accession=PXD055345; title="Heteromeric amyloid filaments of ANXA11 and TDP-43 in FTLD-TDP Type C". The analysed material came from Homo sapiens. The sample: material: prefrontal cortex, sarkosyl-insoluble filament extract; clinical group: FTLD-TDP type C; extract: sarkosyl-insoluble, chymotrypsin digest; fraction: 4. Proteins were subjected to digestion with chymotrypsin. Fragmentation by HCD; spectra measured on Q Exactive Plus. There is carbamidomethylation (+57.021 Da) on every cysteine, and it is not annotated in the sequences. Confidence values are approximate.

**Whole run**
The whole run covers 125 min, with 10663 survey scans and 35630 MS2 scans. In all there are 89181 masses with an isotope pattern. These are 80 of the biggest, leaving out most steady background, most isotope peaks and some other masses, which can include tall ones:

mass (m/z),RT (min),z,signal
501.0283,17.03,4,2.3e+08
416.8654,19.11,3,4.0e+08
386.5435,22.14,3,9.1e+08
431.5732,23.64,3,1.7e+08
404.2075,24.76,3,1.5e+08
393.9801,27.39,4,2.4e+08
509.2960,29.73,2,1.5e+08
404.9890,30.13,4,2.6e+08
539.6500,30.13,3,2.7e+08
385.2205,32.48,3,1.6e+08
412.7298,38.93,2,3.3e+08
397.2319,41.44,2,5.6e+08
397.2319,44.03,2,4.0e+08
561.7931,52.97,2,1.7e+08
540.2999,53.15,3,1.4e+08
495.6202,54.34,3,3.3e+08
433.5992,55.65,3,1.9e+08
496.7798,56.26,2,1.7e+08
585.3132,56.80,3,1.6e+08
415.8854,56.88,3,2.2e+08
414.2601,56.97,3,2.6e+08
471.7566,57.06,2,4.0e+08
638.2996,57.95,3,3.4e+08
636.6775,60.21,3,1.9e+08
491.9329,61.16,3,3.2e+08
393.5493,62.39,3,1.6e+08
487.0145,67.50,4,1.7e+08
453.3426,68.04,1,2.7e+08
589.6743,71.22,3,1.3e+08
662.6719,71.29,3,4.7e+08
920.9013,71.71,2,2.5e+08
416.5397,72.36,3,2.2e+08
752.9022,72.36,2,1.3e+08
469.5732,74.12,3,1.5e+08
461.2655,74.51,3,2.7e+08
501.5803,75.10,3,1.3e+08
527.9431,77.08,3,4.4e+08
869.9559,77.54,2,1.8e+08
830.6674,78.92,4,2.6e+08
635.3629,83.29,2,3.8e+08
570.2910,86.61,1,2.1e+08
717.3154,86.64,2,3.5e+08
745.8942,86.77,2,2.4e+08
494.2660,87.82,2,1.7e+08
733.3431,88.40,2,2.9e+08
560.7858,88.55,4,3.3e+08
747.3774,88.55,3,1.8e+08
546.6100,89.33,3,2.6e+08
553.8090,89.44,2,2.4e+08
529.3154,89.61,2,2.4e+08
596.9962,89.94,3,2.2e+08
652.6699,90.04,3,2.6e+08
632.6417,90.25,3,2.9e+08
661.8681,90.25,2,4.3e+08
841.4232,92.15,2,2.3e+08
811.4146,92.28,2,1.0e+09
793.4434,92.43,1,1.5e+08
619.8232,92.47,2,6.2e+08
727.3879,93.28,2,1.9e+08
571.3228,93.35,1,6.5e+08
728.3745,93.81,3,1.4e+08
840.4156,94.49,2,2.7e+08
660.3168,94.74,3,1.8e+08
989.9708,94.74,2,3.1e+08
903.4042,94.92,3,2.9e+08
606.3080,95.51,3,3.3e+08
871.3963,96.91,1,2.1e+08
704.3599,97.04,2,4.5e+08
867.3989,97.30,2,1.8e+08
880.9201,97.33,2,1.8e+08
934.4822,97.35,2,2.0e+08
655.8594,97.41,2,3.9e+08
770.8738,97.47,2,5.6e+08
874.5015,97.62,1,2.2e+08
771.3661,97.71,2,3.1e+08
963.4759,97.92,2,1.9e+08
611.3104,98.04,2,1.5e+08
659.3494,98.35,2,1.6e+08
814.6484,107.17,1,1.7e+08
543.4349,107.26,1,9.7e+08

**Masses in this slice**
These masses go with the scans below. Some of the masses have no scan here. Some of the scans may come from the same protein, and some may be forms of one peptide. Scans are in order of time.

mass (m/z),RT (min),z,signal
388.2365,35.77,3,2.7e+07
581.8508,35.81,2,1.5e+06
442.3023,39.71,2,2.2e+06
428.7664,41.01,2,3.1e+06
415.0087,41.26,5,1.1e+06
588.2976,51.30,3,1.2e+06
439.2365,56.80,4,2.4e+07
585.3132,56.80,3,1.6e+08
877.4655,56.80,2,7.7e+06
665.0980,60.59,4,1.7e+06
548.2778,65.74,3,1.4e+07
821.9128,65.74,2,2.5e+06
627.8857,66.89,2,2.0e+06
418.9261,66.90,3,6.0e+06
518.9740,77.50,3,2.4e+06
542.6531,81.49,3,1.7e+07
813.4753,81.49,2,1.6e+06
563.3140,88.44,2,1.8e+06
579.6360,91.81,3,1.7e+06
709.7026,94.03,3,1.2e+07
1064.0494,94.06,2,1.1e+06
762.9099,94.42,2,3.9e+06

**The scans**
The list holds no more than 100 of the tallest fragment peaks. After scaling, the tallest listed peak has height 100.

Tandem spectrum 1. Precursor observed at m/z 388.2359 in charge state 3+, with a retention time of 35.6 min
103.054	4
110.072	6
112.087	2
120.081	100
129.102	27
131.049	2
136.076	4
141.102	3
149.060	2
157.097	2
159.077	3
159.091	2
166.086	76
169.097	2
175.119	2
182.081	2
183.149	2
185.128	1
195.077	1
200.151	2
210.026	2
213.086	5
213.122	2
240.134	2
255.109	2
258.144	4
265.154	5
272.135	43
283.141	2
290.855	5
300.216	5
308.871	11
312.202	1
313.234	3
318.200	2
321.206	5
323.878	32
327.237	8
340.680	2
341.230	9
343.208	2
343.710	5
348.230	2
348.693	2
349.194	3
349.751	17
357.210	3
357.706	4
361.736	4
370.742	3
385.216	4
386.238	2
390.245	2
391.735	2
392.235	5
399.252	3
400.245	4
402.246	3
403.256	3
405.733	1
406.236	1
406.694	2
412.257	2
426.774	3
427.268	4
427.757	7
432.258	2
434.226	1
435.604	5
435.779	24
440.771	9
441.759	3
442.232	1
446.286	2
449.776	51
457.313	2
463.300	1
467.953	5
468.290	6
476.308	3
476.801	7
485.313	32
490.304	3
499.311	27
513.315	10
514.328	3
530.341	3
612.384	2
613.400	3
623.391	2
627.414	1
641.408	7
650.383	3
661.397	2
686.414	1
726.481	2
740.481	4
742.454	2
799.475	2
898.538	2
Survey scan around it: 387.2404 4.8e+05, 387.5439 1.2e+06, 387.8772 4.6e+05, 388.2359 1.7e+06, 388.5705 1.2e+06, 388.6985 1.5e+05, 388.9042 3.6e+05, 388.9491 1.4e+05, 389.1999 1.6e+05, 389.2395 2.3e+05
What each peak is: y1 +F (166.086) | y2 +V (265.154) | y6 (650.383) | y8(2+) +IK (446.286) | b2 +RD (272.135) | b3 +I (385.216) | b4 +K (513.315) | b5 +K (641.408) | b5(2+) (321.206) | b6 +T (742.454) | b7 +G (799.475) | b7(2+) (400.245) | b8 +V (898.538) | b8(2+) (449.776) | b9(2+) +V (499.311) | b2-NH3 (255.109) | b5-H2O (623.391) | b5-H2O(2+) (312.202) | b8-H2O(2+) (440.771) | b9-H2O(2+) (490.304) | internal GV-CO (129.102) | internal GV (157.097) | internal TG (159.077) | internal TGV-H2O (240.134) | internal TGV (258.144) | internal DIK (357.210) | internal KTGV (386.238) | immonium R-NH3 (112.087) | immonium F (120.081)
Candidate sequences:
  RDIKKTGVVF 99%

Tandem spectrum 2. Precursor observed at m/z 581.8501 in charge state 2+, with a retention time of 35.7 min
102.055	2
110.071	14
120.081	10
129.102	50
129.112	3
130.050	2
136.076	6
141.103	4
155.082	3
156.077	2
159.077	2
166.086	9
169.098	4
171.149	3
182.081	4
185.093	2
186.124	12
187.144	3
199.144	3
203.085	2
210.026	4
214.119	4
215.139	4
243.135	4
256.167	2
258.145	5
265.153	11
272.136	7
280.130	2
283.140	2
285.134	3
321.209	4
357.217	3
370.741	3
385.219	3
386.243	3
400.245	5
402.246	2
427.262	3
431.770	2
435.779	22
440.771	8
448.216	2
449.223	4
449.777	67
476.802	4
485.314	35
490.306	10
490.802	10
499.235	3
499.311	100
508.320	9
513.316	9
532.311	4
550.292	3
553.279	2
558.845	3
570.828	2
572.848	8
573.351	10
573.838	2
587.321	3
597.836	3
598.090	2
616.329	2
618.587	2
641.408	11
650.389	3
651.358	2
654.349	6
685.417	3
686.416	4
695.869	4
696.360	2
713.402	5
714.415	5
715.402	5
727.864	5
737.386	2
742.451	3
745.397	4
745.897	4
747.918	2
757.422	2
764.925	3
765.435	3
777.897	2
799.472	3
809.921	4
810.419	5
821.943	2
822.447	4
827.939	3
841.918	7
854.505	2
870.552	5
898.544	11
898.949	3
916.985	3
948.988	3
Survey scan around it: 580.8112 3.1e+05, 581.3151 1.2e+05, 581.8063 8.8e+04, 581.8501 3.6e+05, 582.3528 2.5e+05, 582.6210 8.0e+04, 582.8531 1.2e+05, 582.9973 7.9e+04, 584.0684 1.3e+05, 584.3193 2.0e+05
The same neutral mass as scan 1, in a different charge state and at about the same time. The peaks in common include scan 1's b7, b7(2+), b8, b8(2+), b9(2+), y1, y2 and y6.
What each peak is: y1 +F (166.086) | y2 +V (265.153) | y6 (650.389) | b2 +RD (272.136) | b3 +I (385.219) | b4 +K (513.316) | b5 +K (641.408) | b5(2+) (321.209) | b6 +T (742.451) | b7 +G (799.472) | b7(2+) (400.245) | b8 +V (898.544) | b8(2+) (449.777) | b9(2+) +V (499.311) | b8-H2O(2+) (440.771) | b9-H2O(2+) (490.306) | b9-NH3(2+) (490.802) | a1 (129.112) | a8 (870.552) | prec-H2O(2+) (572.848) | internal TG (159.077) | internal VV-CO (171.149) | internal VV (199.144) | internal GVV (256.167) | internal TGV (258.145) | internal KTGV (386.243) | immonium F (120.081) | prec-H2O(2+) M+1 (573.351)
Candidate sequences:
  RDIKKTGVVF 99%

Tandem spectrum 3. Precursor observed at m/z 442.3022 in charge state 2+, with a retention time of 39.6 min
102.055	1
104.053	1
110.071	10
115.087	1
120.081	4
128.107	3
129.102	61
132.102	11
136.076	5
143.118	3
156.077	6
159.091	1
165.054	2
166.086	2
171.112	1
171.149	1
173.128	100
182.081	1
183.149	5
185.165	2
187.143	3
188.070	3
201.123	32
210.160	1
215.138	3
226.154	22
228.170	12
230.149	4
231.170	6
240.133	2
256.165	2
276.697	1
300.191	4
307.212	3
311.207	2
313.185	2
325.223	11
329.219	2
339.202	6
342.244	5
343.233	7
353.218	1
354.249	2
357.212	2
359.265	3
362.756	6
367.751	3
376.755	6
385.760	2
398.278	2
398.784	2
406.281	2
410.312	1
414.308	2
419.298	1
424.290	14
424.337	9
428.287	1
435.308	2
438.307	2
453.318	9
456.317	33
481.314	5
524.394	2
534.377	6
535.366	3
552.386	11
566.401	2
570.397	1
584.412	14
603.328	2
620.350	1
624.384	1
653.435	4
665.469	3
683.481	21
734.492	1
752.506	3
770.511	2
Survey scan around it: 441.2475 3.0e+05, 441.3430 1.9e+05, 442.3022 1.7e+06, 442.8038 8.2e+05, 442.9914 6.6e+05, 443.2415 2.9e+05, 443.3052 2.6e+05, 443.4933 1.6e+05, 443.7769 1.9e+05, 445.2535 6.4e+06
What each peak is: y1 +L (132.102) | y2 +V (231.170) | y3 +K (359.265) | y4 +P (456.317) | y5 +K (584.412) | y6 +V (683.481) | y6(2+) (342.244) | y7(2+) +I (398.784) | b2 +SI (201.123) | b3 +V (300.191) | b4 +K (428.287) | b6 +PK (653.435) | b7 +V (752.506) | b7(2+) (376.755) | y4-H2O (438.307) | b7-H2O (734.492) | b7-H2O(2+) (367.751) | a2 (173.128) | internal KP (226.154) | internal VK (228.170) | internal VKP (325.223) | internal KPK (354.249) | internal VKPK (453.318)
Candidate sequences:
  SIVKPKVL 99%

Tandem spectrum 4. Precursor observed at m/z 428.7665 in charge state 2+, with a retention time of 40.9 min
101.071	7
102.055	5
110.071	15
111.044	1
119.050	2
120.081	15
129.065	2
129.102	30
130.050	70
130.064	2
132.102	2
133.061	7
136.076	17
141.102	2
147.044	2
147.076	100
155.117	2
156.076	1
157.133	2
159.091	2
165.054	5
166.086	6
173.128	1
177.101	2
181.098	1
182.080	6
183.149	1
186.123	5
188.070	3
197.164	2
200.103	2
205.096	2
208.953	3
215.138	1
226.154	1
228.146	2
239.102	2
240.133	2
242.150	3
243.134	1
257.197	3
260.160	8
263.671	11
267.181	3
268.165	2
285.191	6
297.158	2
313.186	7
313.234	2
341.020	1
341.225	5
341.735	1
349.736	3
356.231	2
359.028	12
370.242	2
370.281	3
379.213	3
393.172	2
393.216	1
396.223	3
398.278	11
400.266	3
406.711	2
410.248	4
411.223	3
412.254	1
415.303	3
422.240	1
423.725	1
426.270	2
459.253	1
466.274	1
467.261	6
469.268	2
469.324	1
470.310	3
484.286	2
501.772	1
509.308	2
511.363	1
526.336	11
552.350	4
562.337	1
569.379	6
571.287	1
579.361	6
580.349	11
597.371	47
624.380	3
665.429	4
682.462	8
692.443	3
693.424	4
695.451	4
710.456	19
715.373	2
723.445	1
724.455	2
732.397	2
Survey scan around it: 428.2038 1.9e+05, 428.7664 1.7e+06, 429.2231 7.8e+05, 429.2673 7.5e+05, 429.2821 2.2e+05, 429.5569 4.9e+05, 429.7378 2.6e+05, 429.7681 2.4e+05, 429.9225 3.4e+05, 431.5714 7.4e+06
What each peak is: y1 +Q (147.076) | y2 +I (260.160) | y4 +QA (459.253) | b2 +KG (186.123) | b3 +V (285.191) | b4 +I (398.278) | b5 +Q (526.336) | b5(2+) (263.671) | b6 +A (597.371) | b7 +I (710.456) | y1-H2O (129.065) | y1-NH3 (130.050) | y2-H2O (242.150) | y2-NH3 (243.134) | y3-H2O (313.186) | b3-H2O (267.181) | b3-NH3 (268.165) | b5-NH3 (509.308) | b6-H2O (579.361) | b6-NH3 (580.349) | b7-H2O (692.443) | b7-NH3 (693.424) | a3 (257.197) | a4 (370.281) | a6 (569.379) | a7 (682.462) | internal QA (200.103) | internal VIQA (412.254) | internal IQAI (426.270) | immonium Q (101.071)
Candidate sequences:
  KGVIQAIQ 95%

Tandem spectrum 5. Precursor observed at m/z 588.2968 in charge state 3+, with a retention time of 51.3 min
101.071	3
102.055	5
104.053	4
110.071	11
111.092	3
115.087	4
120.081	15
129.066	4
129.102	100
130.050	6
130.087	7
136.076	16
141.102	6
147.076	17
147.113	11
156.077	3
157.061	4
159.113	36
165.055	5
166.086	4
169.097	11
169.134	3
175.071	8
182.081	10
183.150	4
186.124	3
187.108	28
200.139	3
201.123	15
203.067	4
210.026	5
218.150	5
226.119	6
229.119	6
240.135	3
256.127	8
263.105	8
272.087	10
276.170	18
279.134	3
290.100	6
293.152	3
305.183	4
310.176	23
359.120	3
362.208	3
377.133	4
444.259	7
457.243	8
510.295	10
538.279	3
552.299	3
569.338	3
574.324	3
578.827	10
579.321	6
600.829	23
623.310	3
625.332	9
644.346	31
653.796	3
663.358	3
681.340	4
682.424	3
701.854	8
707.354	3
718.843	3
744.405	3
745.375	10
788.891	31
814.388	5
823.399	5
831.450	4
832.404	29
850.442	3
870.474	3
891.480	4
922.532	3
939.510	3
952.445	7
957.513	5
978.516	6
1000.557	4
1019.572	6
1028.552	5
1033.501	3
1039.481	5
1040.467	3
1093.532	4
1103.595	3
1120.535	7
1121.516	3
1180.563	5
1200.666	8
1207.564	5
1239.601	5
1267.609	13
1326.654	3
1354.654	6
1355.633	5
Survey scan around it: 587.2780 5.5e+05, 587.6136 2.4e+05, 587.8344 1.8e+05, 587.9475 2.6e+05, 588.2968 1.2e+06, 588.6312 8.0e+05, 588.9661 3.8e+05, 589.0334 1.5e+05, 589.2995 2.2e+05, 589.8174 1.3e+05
What each peak is: y1 +Y (182.081) | y2 +K (310.176) | y3 +F (457.243) | y5 +PA (625.332) | y7 +PQ (850.442) | y9 +PR (1103.595) | y9(2+) (552.299) | y10(2+) +P (600.829) | y11(2+) +S (644.346) | y12(2+) +D (701.854) | y13(2+) +S (745.375) | y14(2+) +S (788.891) | y15(2+) +S (832.404) | b2 +VS (187.108) | y2-NH3 (293.152) | y2-NH3(2+) (147.076) | y15-H2O(2+) (823.399) | b2-H2O (169.097) | b3-H2O (256.127) | b11-H2O (1120.535) | b11-NH3 (1121.516) | b14-NH3(2+) (718.843) | a2 (159.113) | internal SS-H2O (157.061) | internal SS (175.071) | internal SD (203.067) | internal PQ (226.119) | internal SSD-H2O (272.087) | internal FK (276.170) | internal SSD (290.100) | internal PAFK (444.259) | immonium Q (101.071) | immonium F (120.081) | immonium Y (136.076)
Candidate sequences:
  VSSSDSPPRPQPAFKY 99%

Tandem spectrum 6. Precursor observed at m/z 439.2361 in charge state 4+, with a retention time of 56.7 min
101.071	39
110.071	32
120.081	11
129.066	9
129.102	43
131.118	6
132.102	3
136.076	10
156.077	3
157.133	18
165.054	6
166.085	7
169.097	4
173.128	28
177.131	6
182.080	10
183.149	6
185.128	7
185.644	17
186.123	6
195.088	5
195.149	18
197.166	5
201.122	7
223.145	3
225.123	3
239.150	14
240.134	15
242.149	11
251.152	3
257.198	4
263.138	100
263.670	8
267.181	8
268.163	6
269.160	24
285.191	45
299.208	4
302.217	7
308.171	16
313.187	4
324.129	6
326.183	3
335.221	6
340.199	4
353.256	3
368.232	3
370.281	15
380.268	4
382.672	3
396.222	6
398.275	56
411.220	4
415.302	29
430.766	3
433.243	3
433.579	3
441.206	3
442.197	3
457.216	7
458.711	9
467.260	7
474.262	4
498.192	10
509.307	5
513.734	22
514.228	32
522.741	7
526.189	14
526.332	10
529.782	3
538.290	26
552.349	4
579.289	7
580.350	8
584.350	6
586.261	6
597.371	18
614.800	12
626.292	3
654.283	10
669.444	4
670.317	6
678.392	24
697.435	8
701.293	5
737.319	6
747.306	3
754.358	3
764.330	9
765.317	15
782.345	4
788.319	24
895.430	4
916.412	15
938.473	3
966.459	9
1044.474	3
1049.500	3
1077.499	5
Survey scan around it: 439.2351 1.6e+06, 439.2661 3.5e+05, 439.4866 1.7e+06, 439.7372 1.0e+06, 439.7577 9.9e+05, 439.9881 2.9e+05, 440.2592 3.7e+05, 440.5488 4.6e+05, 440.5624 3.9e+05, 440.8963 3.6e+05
Relative to scan 4, the neutral mass is about 897.40 Da heavier. The peaks in common include scan 4's b2, b3, b4, b5, b5(2+) and b6. Shifted by that mass: scan 4's y1 to 1044.474 (y9 here).
What each peak is: y1 +F (166.085) | y2 +P (263.138) | y4 +GH (457.216) | y5 +E (586.261) | y6 +D (701.293) | y7 +S (788.319) | y8 +K (916.412) | y8(2+) (458.711) | y9 +Q (1044.474) | y9(2+) (522.741) | y11(2+) +AI (614.800) | b2 +KG (186.123) | b3 +V (285.191) | b4 +I (398.275) | b5 +Q (526.332) | b5(2+) (263.670) | b6 +A (597.371) | b12(3+) (433.243) | y9-H2O(2+) (513.734) | y9-NH3(2+) (514.228) | y12-NH3(2+) (670.317) | b2-NH3 (169.097) | b3-H2O (267.181) | b3-NH3 (268.163) | b4-H2O (380.268) | b5-NH3 (509.307) | b6-NH3 (580.350) | a3 (257.198) | a4 (370.281) | internal AI-CO (157.133) | internal AI (185.128) | internal GH (195.088) | internal IQ (242.149) | internal IQA (313.187) | internal EGH (324.129) | immonium Q (101.071) | immonium H (110.071) | immonium F (120.081) | b12(3+) M+1 (433.579)
Candidate sequences:
  KGVIQAIQKSDEGHPF 99%

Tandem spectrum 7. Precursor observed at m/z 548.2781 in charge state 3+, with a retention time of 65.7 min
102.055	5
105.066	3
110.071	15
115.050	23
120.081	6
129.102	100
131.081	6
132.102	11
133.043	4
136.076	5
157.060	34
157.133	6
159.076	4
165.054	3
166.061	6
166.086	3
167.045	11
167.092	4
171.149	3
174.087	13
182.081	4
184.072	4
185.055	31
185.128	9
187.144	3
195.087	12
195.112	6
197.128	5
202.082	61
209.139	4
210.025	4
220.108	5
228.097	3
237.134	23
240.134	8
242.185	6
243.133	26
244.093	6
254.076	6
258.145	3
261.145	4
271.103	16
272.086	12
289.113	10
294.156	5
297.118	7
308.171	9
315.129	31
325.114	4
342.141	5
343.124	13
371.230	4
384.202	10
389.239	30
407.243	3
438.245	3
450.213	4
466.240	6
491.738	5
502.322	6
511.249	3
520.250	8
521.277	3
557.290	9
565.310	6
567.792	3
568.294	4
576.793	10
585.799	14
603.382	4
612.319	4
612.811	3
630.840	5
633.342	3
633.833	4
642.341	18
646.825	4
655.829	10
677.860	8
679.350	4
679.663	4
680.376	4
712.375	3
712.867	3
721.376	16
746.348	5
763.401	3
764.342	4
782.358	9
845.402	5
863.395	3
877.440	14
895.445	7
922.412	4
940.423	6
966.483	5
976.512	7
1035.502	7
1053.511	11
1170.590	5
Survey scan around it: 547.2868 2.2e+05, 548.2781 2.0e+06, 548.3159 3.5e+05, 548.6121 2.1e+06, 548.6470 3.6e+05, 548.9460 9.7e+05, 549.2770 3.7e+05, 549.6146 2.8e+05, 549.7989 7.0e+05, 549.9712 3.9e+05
What each peak is: y1 +L (132.102) | y2 +E (261.145) | y3 +K (389.239) | y4 +I (502.322) | y6 +CT (763.401) | y7 +N (877.440) | y8 +V (976.512) | y9(2+) +H (557.290) | y10 +G (1170.590) | y10(2+) (585.799) | y11(2+) +L (642.341) | y12(2+) +A (677.860) | y13(2+) +S (721.376) | b2 +SN (202.082) | b3 +S (289.113) | y2-H2O (243.133) | y3-H2O (371.230) | y10-H2O(2+) (576.793) | y11-H2O(2+) (633.342) | y11-NH3(2+) (633.833) | y13-H2O(2+) (712.375) | y13-NH3(2+) (712.867) | b2-H2O (184.072) | b2-NH3 (185.055) | b3-H2O (271.103) | b3-NH3 (272.086) | b4-H2O (342.141) | b4-NH3 (343.124) | b9-NH3 (863.395) | a2 (174.087) | internal SA-CO (131.081) | internal AL-CO (157.133) | internal SA (159.076) | internal GH-CO (167.092) | internal AL (185.128) | internal GH (195.087) | internal HV-CO (209.139) | internal HV (237.134) | internal KE-H2O (240.134) | internal IK (242.185) | internal KE (258.145) | internal GHV (294.156) | internal LGH (308.171) | immonium E (102.055) | immonium H (110.071) | immonium C(cam) (133.043)
Candidate sequences:
  SNSALGHVNCTIKEL 99%

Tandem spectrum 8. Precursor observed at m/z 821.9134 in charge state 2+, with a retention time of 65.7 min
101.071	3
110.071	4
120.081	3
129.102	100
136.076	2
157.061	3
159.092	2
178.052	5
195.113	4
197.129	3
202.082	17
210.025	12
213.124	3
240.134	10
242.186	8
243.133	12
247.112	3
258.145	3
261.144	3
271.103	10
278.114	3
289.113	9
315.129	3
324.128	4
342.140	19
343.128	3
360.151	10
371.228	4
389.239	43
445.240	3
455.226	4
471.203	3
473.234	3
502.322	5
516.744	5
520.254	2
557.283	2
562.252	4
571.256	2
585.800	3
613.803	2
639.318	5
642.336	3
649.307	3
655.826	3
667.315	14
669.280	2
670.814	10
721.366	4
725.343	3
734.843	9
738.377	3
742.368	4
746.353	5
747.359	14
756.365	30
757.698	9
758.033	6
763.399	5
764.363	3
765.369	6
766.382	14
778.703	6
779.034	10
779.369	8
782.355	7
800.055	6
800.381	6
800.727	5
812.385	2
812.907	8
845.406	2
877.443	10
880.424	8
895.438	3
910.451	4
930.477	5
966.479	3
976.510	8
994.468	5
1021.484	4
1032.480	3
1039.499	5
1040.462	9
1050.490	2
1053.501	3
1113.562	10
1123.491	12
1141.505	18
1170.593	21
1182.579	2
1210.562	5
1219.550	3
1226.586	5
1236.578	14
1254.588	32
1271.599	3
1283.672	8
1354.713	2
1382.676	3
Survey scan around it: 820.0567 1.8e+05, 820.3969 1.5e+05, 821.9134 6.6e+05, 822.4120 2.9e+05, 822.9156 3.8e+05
The same neutral mass as scan 7, in a different charge state and at about the same time. Shared peaks include that scan's y4, y6, y7, y8, y9(2+), y10, y10(2+) and y11(2+).
What each peak is: y2 +EL (261.144) | y3 +K (389.239) | y4 +I (502.322) | y6 +CT (763.399) | y7 +N (877.443) | y8 +V (976.510) | y9 +H (1113.562) | y9(2+) (557.283) | y10 +G (1170.593) | y10(2+) (585.800) | y11 +L (1283.672) | y11(2+) (642.336) | y12 +A (1354.713) | b2 +SN (202.082) | b3 +S (289.113) | b4 +A (360.151) | b5 +L (473.234) | b7 +GH (667.315) | b8 +V (766.382) | b9 +N (880.424) | b10 +C (1040.462) | b11 +T (1141.505) | b11(2+) (571.256) | b12 +I (1254.588) | b13 +K (1382.676) | b14(2+) +E (756.365) | y2-H2O (243.133) | y3-H2O (371.228) | b3-H2O (271.103) | b4-H2O (342.140) | b4-NH3 (343.128) | b5-H2O (455.226) | b7-H2O (649.307) | b11-H2O (1123.491) | b11-H2O(2+) (562.252) | b12-H2O (1236.578) | b14-H2O(2+) (747.359) | a5 (445.240) | a7 (639.318) | a12 (1226.586) | prec-H2O(2+) (812.907) | internal KE-H2O (240.134) | internal IK (242.186) | internal KE (258.145) | immonium H (110.071)
Candidate sequences:
  SNSALGHVNCTIKEL 99%

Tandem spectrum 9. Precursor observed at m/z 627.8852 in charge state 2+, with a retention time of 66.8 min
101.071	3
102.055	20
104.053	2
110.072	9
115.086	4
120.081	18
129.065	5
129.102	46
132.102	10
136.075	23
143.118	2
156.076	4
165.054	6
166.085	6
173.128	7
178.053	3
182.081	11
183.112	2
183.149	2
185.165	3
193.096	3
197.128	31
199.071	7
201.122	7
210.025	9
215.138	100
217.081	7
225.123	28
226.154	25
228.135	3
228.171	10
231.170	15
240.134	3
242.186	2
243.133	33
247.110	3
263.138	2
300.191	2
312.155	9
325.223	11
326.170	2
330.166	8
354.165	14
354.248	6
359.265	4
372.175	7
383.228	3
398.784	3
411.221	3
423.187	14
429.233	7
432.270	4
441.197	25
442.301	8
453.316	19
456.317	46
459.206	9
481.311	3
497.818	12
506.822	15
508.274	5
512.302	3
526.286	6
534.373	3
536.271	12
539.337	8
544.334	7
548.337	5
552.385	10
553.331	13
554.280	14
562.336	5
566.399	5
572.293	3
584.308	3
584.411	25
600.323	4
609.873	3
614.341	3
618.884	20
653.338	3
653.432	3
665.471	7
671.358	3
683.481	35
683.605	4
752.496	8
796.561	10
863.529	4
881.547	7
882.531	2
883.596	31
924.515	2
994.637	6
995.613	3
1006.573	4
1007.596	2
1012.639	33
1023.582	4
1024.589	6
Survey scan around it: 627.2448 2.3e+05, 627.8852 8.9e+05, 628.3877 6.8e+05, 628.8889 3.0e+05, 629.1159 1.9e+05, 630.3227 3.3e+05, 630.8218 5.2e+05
Compared with scan 3, this peptide measures about 371.17 Da heavier. Recurring here: scan 3's y1, y2, y3, y4, y5, y6 and y7(2+). Shifted by that mass, divided by the ion's charge: scan 3's b2 to 572.293 (b5 here), b3 to 671.358 (b6 here), b7(2+) to 562.336 (b10(2+) here).
What each peak is: y1 +L (132.102) | y2 +V (231.170) | y3 +K (359.265) | y4 +P (456.317) | y5 +K (584.411) | y6 +V (683.481) | y7 +I (796.561) | y7(2+) (398.784) | y8 +S (883.596) | y8(2+) (442.301) | y9 +E (1012.639) | y9(2+) (506.822) | b2 +EI (243.133) | b3 +E (372.175) | b4 +S (459.206) | b5 +I (572.293) | b6 +V (671.358) | b10(2+) (562.336) | y9-NH3 (995.613) | y9-H2O(2+) (497.818) | b2-H2O (225.123) | b3-H2O (354.165) | b4-H2O (441.197) | b5-H2O (554.280) | b10-H2O(2+) (553.331) | a1 (102.055) | a2 (215.138) | prec-H2O(2+) (618.884) | internal SI-CO (173.128) | internal SI-H2O (183.112) | internal ES-H2O (199.071) | internal SI (201.122) | internal ES (217.081) | internal KP (226.154) | internal VK (228.171) | internal SIV (300.191) | internal IES-H2O (312.155) | internal VKP (325.223) | internal IES (330.166) | internal KPK (354.248) | internal ESIV (429.233) | internal VKPK (453.316)
Candidate sequences:
  EIESIVKPKVL 99%

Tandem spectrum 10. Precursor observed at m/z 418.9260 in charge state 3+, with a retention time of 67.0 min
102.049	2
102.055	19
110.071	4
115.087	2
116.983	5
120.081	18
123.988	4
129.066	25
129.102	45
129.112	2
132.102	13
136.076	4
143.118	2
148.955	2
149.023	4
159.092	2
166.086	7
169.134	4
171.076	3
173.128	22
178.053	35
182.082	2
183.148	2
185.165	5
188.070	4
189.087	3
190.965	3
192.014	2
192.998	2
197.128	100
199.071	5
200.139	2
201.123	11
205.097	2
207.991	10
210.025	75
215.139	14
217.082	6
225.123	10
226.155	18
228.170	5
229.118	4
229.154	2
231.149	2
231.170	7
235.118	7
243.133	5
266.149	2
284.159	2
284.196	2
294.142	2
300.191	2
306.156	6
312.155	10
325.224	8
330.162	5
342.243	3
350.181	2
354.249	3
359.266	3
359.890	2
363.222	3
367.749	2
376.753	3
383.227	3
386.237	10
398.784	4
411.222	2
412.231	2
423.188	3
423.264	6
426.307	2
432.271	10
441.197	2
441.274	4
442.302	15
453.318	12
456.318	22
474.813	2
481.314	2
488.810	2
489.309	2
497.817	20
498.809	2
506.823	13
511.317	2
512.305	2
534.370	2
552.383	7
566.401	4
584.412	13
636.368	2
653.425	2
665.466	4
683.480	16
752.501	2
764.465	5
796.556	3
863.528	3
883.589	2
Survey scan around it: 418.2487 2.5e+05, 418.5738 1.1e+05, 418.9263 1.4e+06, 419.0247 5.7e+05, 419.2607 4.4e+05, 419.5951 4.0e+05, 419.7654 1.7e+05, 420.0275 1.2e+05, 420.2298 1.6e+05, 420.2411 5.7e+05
Same neutral mass as scan 9, in a different charge state and at about the same time. Recurring here: scan 9's y4, y5, y6, y7, y7(2+), y8, y8(2+) and y9(2+).
What each peak is: y1 +L (132.102) | y2 +V (231.170) | y3 +K (359.266) | y4 +P (456.318) | y5 +K (584.412) | y6 +V (683.480) | y6(2+) (342.243) | y7 +I (796.556) | y7(2+) (398.784) | y8 +S (883.589) | y8(2+) (442.302) | y9(2+) +E (506.823) | b2 +EI (243.133) | y5-NH3(2+) (284.196) | y9-H2O(2+) (497.817) | b2-H2O (225.123) | b4-H2O (441.197) | a1 (102.055) | a2 (215.139) | internal SIV (300.191) | internal IES-H2O (312.155) | internal VKP (325.224) | internal IES (330.162) | internal KPK (354.249) | internal VKPK (453.318)
Candidate sequences:
  EIESIVKPKVL 99%

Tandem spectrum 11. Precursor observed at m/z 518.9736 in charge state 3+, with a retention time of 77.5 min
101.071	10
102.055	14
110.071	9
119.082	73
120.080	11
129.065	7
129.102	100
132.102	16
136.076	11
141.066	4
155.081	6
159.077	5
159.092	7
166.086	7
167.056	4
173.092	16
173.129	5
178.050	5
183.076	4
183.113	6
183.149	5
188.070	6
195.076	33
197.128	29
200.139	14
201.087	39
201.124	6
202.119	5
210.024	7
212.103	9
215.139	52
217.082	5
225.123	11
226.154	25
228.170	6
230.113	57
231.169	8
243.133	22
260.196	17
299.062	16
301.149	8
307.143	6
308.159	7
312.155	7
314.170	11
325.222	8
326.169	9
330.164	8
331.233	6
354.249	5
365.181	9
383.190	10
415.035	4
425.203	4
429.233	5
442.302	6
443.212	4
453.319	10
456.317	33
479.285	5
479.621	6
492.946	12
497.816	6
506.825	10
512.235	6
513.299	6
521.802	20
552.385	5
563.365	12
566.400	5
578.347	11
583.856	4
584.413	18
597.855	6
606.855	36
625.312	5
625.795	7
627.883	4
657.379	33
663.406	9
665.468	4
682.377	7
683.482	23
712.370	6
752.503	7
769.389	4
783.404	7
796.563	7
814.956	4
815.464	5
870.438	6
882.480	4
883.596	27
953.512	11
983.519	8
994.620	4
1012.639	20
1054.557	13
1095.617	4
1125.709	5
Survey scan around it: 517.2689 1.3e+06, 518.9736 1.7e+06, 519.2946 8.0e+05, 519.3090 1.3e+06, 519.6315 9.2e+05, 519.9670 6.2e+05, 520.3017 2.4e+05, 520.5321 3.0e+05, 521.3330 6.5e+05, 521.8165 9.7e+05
Compared with scan 10, this peptide measures about 300.14 Da heavier. Shared peaks include that scan's y2, y4, y5, y6, y7, y8, y8(2+) and y9(2+).
What each peak is: y1 +L (132.102) | y2 +V (231.169) | y4 +PK (456.317) | y5 +K (584.413) | y6 +V (683.482) | y7 +I (796.563) | y8 +S (883.596) | y8(2+) (442.302) | y9 +E (1012.639) | y9(2+) (506.825) | y10(2+) +I (563.365) | y11(2+) +E (627.883) | y12(2+) +A (663.406) | b2 +TQ (230.113) | b3 +A (301.149) | y9-H2O (994.620) | y9-H2O(2+) (497.816) | b2-H2O (212.103) | a2 (202.119) | prec-NH3(3+) (513.299) | internal IES-H2O (312.155) | internal AEI (314.170) | internal VKP (325.222) | internal IES (330.164) | internal KPK (354.249) | internal ESIV (429.233) | internal AEIE (443.212) | internal VKPK (453.319) | immonium Q (101.071) | immonium E (102.055)
Candidate sequences:
  TQAEIESIVKPKVL 99%

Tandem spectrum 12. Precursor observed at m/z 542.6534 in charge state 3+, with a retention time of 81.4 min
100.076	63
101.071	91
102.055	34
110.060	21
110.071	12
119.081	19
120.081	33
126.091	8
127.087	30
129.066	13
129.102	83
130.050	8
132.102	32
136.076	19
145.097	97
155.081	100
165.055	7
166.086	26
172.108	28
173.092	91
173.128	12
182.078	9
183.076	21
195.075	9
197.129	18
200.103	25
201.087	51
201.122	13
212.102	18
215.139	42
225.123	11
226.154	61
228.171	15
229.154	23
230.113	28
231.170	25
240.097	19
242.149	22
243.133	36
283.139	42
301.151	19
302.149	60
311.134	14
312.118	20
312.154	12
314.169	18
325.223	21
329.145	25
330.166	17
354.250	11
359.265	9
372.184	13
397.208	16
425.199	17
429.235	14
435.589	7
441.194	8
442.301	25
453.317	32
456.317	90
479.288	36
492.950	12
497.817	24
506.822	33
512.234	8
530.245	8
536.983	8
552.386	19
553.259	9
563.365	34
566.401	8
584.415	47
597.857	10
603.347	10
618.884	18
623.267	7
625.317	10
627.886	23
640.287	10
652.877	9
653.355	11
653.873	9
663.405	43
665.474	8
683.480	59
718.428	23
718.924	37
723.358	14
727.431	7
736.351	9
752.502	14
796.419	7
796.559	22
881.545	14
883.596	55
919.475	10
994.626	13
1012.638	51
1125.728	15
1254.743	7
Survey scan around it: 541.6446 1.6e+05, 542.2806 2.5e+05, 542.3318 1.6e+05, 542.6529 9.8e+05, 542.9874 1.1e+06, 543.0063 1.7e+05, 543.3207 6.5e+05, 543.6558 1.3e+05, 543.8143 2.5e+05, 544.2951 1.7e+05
Compared with scan 11, the neutral mass is about 71.04 Da heavier. Shared peaks include that scan's y7, y8, y8(2+), y9, y9(2+), y10(2+), y11(2+) and y12(2+). Moved by the same mass: that scan's b2 to 301.151 (b3 here), b3 to 372.184 (b4 here).
What each peak is: y1 +L (132.102) | y2 +V (231.170) | y3 +K (359.265) | y4 +P (456.317) | y5 +K (584.415) | y6 +V (683.480) | y7 +I (796.559) | y8 +S (883.596) | y8(2+) (442.301) | y9 +E (1012.638) | y9(2+) (506.822) | y10 +I (1125.728) | y10(2+) (563.365) | y11(2+) +E (627.886) | y12(2+) +A (663.405) | y13(2+) +Q (727.431) | b2 +AT (173.092) | b3 +Q (301.151) | b4 +A (372.184) | y9-H2O (994.626) | y9-H2O(2+) (497.817) | y11-H2O(2+) (618.884) | y13-H2O(2+) (718.428) | y13-NH3(2+) (718.924) | b2-H2O (155.081) | b3-H2O (283.139) | a2 (145.097) | prec-NH3(3+) (536.983) | internal QA-CO (172.108) | internal SI-CO (173.128) | internal AE-H2O (183.076) | internal QA (200.103) | internal AE (201.087) | internal SI (201.122) | internal TQ-H2O (212.102) | internal EI-CO (215.139) | internal EI-H2O (225.123) | internal KP (226.154) | internal VK (228.171) | internal TQ (230.113) | internal EI (243.133) | internal QAE-H2O (311.134) | internal IES-H2O (312.154) | internal AEI (314.169) | internal VKP (325.223) | internal QAE (329.145) | internal IES (330.166) | internal KPK (354.250) | internal ESIV (429.235) | internal VKPK (453.317) | immonium Q (101.071) | immonium E (102.055)
Candidate sequences:
  ATQAEIESIVKPKVL 99%

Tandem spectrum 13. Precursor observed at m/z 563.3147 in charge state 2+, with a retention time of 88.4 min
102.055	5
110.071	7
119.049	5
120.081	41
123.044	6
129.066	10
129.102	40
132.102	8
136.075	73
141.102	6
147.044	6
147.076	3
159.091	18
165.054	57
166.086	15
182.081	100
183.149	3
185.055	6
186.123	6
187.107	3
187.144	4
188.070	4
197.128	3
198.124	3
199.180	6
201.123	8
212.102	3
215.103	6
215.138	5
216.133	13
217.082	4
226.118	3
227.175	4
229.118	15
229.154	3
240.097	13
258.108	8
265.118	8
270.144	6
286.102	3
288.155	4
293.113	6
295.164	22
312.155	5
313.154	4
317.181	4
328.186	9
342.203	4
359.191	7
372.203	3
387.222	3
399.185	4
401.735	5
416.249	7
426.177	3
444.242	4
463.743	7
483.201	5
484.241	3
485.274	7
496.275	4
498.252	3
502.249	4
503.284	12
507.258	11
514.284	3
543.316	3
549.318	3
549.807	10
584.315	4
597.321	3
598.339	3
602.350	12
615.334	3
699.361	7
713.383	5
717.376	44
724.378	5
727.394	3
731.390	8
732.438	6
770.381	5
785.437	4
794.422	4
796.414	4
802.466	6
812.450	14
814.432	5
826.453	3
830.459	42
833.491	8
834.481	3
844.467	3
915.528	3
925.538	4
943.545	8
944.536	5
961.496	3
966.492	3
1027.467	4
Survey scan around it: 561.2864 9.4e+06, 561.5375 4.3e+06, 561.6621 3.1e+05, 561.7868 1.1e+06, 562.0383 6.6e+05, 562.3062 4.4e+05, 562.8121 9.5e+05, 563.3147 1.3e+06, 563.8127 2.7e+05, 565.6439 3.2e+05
What each peak is: y1 +Y (182.081) | y2 +L (295.164) | b2 +SK (216.133) | b3 +T (317.181) | b5 +SV (503.284) | b6 +V (602.350) | b7 +D (717.376) | b7(2+) (359.191) | b8 +L (830.459) | b9 +L (943.545) | b2-H2O (198.124) | b5-H2O (485.274) | b7-H2O (699.361) | b8-H2O (812.450) | b9-H2O (925.538) | a8 (802.466) | internal TSV-H2O (270.144) | internal TSV (288.155) | internal VDL (328.186) | internal DLL (342.203) | internal TSVV (387.222) | internal KTSV (416.249) | immonium Y (136.075)
Candidate sequences:
  SKTSVVDLLY via the M+1 peak 99%

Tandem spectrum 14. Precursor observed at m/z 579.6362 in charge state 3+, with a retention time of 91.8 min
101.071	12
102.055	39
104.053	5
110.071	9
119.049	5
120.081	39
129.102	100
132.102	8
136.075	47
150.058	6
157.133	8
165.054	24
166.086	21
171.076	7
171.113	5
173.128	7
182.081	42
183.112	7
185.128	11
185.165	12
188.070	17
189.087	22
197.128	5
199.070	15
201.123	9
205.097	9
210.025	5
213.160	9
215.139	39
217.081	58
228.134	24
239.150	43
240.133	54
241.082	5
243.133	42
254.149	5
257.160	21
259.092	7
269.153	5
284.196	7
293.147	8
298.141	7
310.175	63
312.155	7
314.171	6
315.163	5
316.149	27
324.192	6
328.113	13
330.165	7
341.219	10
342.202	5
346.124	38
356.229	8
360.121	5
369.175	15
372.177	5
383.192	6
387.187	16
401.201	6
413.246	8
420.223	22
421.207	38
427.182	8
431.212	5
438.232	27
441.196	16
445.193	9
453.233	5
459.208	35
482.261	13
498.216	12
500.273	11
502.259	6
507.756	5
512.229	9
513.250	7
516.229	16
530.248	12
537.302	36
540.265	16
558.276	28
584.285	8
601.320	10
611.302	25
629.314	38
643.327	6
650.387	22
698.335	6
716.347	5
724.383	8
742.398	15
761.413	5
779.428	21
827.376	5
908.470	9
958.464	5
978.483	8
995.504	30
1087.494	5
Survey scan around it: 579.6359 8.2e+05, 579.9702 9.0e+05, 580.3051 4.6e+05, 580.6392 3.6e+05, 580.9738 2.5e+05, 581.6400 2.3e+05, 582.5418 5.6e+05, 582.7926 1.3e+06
What each peak is: y1 +Y (182.081) | y2 +K (310.175) | y3 +Q (438.232) | y4 +V (537.302) | y4(2+) (269.153) | y5 +L (650.387) | y6 +E (779.428) | y7 +E (908.470) | y8 +S (995.504) | b2 +LE (243.133) | b3 +S (330.165) | b4 +E (459.208) | b5 +V (558.276) | b6 +A (629.314) | b7 +I (742.398) | b9 +SE (958.464) | y2-NH3 (293.147) | y3-H2O (420.223) | y3-NH3 (421.207) | y6-H2O (761.413) | y8-NH3 (978.483) | b3-H2O (312.155) | b4-H2O (441.196) | b5-H2O (540.265) | b6-H2O (611.302) | b7-H2O (724.383) | a2 (215.139) | a4 (431.212) | a6 (601.320) | internal VAI (284.196) | internal SEV-H2O (298.141) | internal SEV (316.149) | internal ELV-H2O (324.192) | internal ESE-H2O (328.113) | internal LVQ (341.219) | internal ELV (342.202) | internal ESE (346.124) | internal VQK (356.229) | internal EEL (372.177) | internal SEVA (387.187) | internal AISE (401.201) | internal ESEV (445.193) | immonium Q (101.071) | immonium E (102.055) | immonium Y (136.075)
Candidate sequences:
  LESEVAISEELVQKY 99%

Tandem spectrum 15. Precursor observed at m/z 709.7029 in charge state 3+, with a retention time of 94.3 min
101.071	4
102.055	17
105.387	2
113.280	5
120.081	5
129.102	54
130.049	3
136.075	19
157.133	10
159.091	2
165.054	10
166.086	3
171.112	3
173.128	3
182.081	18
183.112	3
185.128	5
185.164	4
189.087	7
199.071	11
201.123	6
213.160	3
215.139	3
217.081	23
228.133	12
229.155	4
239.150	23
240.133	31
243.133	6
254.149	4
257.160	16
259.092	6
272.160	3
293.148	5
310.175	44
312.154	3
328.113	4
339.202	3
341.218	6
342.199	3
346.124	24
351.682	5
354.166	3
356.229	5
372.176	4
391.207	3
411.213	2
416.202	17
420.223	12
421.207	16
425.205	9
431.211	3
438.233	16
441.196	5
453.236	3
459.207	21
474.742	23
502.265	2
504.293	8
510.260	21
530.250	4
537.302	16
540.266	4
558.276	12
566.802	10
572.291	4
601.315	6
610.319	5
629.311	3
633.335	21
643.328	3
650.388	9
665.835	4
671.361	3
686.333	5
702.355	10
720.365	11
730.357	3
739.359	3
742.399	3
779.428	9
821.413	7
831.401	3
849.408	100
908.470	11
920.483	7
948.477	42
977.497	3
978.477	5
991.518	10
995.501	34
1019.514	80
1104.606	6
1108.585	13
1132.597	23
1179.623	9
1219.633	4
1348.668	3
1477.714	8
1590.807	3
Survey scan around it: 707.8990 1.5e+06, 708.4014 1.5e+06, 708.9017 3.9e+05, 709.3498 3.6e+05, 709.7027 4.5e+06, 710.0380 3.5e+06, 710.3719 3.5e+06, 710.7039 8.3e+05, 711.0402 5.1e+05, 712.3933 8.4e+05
Against scan 14, this peptide measures about 390.20 Da heavier. Recurring here: scan 14's y1, y2, y3, y4, y5, y6, y7 and y8. Shifted by that mass: that scan's b2 to 633.335 (b5 here), b3 to 720.365 (b6 here), b4 to 849.408 (b7 here), b5 to 948.477 (b8 here), b6 to 1019.514 (b9 here).
What each peak is: y1 +Y (182.081) | y2 +K (310.175) | y3 +Q (438.233) | y4 +V (537.302) | y5 +L (650.388) | y6 +E (779.428) | y7 +E (908.470) | y8 +S (995.501) | y9 +I (1108.585) | y10 +A (1179.623) | b3 +RAY (391.207) | b4 +L (504.293) | b5 +E (633.335) | b6 +S (720.365) | b7 +E (849.408) | b7(2+) (425.205) | b8 +V (948.477) | b8(2+) (474.742) | b9 +A (1019.514) | b9(2+) (510.260) | b10 +I (1132.597) | b10(2+) (566.802) | b11 +S (1219.633) | b11(2+) (610.319) | b12 +E (1348.668) | b13 +E (1477.714) | b13(2+) (739.359) | b14 +L (1590.807) | y2-NH3 (293.148) | y3-H2O (420.223) | y3-NH3 (421.207) | y8-H2O (977.497) | y8-NH3 (978.477) | b6-H2O (702.355) | b6-H2O(2+) (351.682) | b7-H2O (831.401) | b7-H2O(2+) (416.202) | b11-H2O(2+) (601.315) | b12-H2O(2+) (665.835) | b13-H2O(2+) (730.357) | a7 (821.413) | a8 (920.483) | a9 (991.518) | a10 (1104.606) | internal AI-CO (157.133) | internal VA (171.112) | internal IS-CO (173.128) | internal IS-H2O (183.112) | internal AI (185.128) | internal LV-CO (185.164) | internal ES-CO (189.087) | internal ES-H2O (199.071) | internal IS (201.123) | internal LV (213.160) | internal LE-CO (215.139) | internal ES (217.081) | internal VQ (228.133) | internal LE (243.133) | internal AIS-H2O (254.149) | internal QK (257.160) | internal EE (259.092) | internal AIS (272.160) | internal ESE-H2O (328.113) | internal LVQ (341.218) | internal ELV (342.199) | internal ESE (346.124) | internal EEL-H2O (354.166) | internal VQK (356.229) | internal EEL (372.176) | internal LESE (459.207) | immonium Q (101.071) | immonium E (102.055) | immonium Y (136.075)
Candidate sequences:
  RAYLESEVAISEELVQKY 99%

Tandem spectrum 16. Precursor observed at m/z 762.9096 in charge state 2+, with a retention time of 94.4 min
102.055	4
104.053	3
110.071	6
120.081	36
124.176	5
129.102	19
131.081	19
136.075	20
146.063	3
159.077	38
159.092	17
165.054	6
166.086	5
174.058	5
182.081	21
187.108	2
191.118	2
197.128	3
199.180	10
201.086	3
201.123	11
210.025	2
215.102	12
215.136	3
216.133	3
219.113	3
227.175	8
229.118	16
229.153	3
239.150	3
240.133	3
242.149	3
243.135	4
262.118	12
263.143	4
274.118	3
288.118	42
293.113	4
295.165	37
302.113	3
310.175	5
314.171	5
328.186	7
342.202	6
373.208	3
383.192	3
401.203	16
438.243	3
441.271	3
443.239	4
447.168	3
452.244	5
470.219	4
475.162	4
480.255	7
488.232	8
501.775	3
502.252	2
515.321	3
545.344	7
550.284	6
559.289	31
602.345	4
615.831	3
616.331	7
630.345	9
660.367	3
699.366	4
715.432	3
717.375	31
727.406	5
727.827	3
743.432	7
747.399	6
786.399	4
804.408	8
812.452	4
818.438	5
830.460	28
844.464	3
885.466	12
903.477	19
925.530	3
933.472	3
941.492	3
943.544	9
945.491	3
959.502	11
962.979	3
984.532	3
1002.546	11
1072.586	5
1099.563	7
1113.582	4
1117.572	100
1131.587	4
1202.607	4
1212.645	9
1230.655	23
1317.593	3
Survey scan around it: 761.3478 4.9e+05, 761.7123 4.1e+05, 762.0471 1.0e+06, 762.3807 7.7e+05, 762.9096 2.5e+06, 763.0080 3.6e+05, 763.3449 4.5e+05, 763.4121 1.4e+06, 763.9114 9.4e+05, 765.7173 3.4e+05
What each peak is: y1 +Y (182.081) | y2 +L (295.165) | b2 +SA (159.077) | b3 +E (288.118) | b4 +L (401.203) | b5 +S (488.232) | b6 +K (616.331) | b7 +T (717.375) | b8 +S (804.408) | b9 +V (903.477) | b9(2+) (452.244) | b10 +V (1002.546) | b10(2+) (501.775) | b11 +D (1117.572) | b11(2+) (559.289) | b12 +L (1230.655) | b12(2+) (615.831) | b4-H2O (383.192) | b5-H2O (470.219) | b7-H2O (699.366) | b8-H2O (786.399) | b9-H2O (885.466) | b9-H2O(2+) (443.239) | b10-H2O (984.532) | b11-H2O (1099.563) | b11-H2O(2+) (550.284) | b12-H2O (1212.645) | a2 (131.081) | a4 (373.208) | internal SV (187.108) | internal LL-CO (199.180) | internal AE (201.086) | internal LS (201.123) | internal VD (215.102) | internal SK (216.133) | internal LL (227.175) | internal DL (229.118) | internal EL (243.135) | internal AEL (314.171) | internal VDL (328.186) | internal DLL (342.202) | internal VDLL (441.271) | immonium E (102.055) | immonium Y (136.075)
Candidate sequences:
  SAELSKTSVVDLLY 99%

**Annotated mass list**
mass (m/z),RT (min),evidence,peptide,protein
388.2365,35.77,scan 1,RDIKKTGVVF,RTN4
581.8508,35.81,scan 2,RDIKKTGVVF,RTN4
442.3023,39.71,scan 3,SIVKPKVL,RTN4
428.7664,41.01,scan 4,KGVIQAIQ,RTN4
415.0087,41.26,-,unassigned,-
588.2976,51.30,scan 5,VSSSDSPPRPQPAFKY,RTN4
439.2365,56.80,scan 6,KGVIQAIQKSDEGHPF,RTN4
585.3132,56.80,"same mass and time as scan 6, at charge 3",KGVIQAIQKSDEGHPF,RTN4
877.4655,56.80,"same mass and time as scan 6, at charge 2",KGVIQAIQKSDEGHPF,RTN4
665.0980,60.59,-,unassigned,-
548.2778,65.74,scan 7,SNSALGHVNCTIKEL,RTN4
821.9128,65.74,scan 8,SNSALGHVNCTIKEL,RTN4
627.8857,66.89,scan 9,EIESIVKPKVL,RTN4
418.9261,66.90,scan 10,EIESIVKPKVL,RTN4
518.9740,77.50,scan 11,TQAEIESIVKPKVL,RTN4
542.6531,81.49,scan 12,ATQAEIESIVKPKVL,RTN4
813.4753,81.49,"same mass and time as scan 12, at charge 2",ATQAEIESIVKPKVL,RTN4
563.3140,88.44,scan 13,SKTSVVDLLY via the M+1 peak,RTN4
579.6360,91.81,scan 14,LESEVAISEELVQKY,RTN4
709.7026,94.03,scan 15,RAYLESEVAISEELVQKY,RTN4
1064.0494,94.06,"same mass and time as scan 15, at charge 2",RAYLESEVAISEELVQKY,RTN4
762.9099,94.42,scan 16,SAELSKTSVVDLLY,RTN4

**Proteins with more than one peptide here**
- Scans 1, 2, 3, 4, 5, 6, 7, 8, 9, 10, 11, 12, 13, 14, 15 and 16: 13 peptides of Reticulon-4 (RTN4, Q9NQC3). These scans cover residues 10-25, 959-973, 997-1010, 1012-1021 and 1058-1106 of its 1192 residues.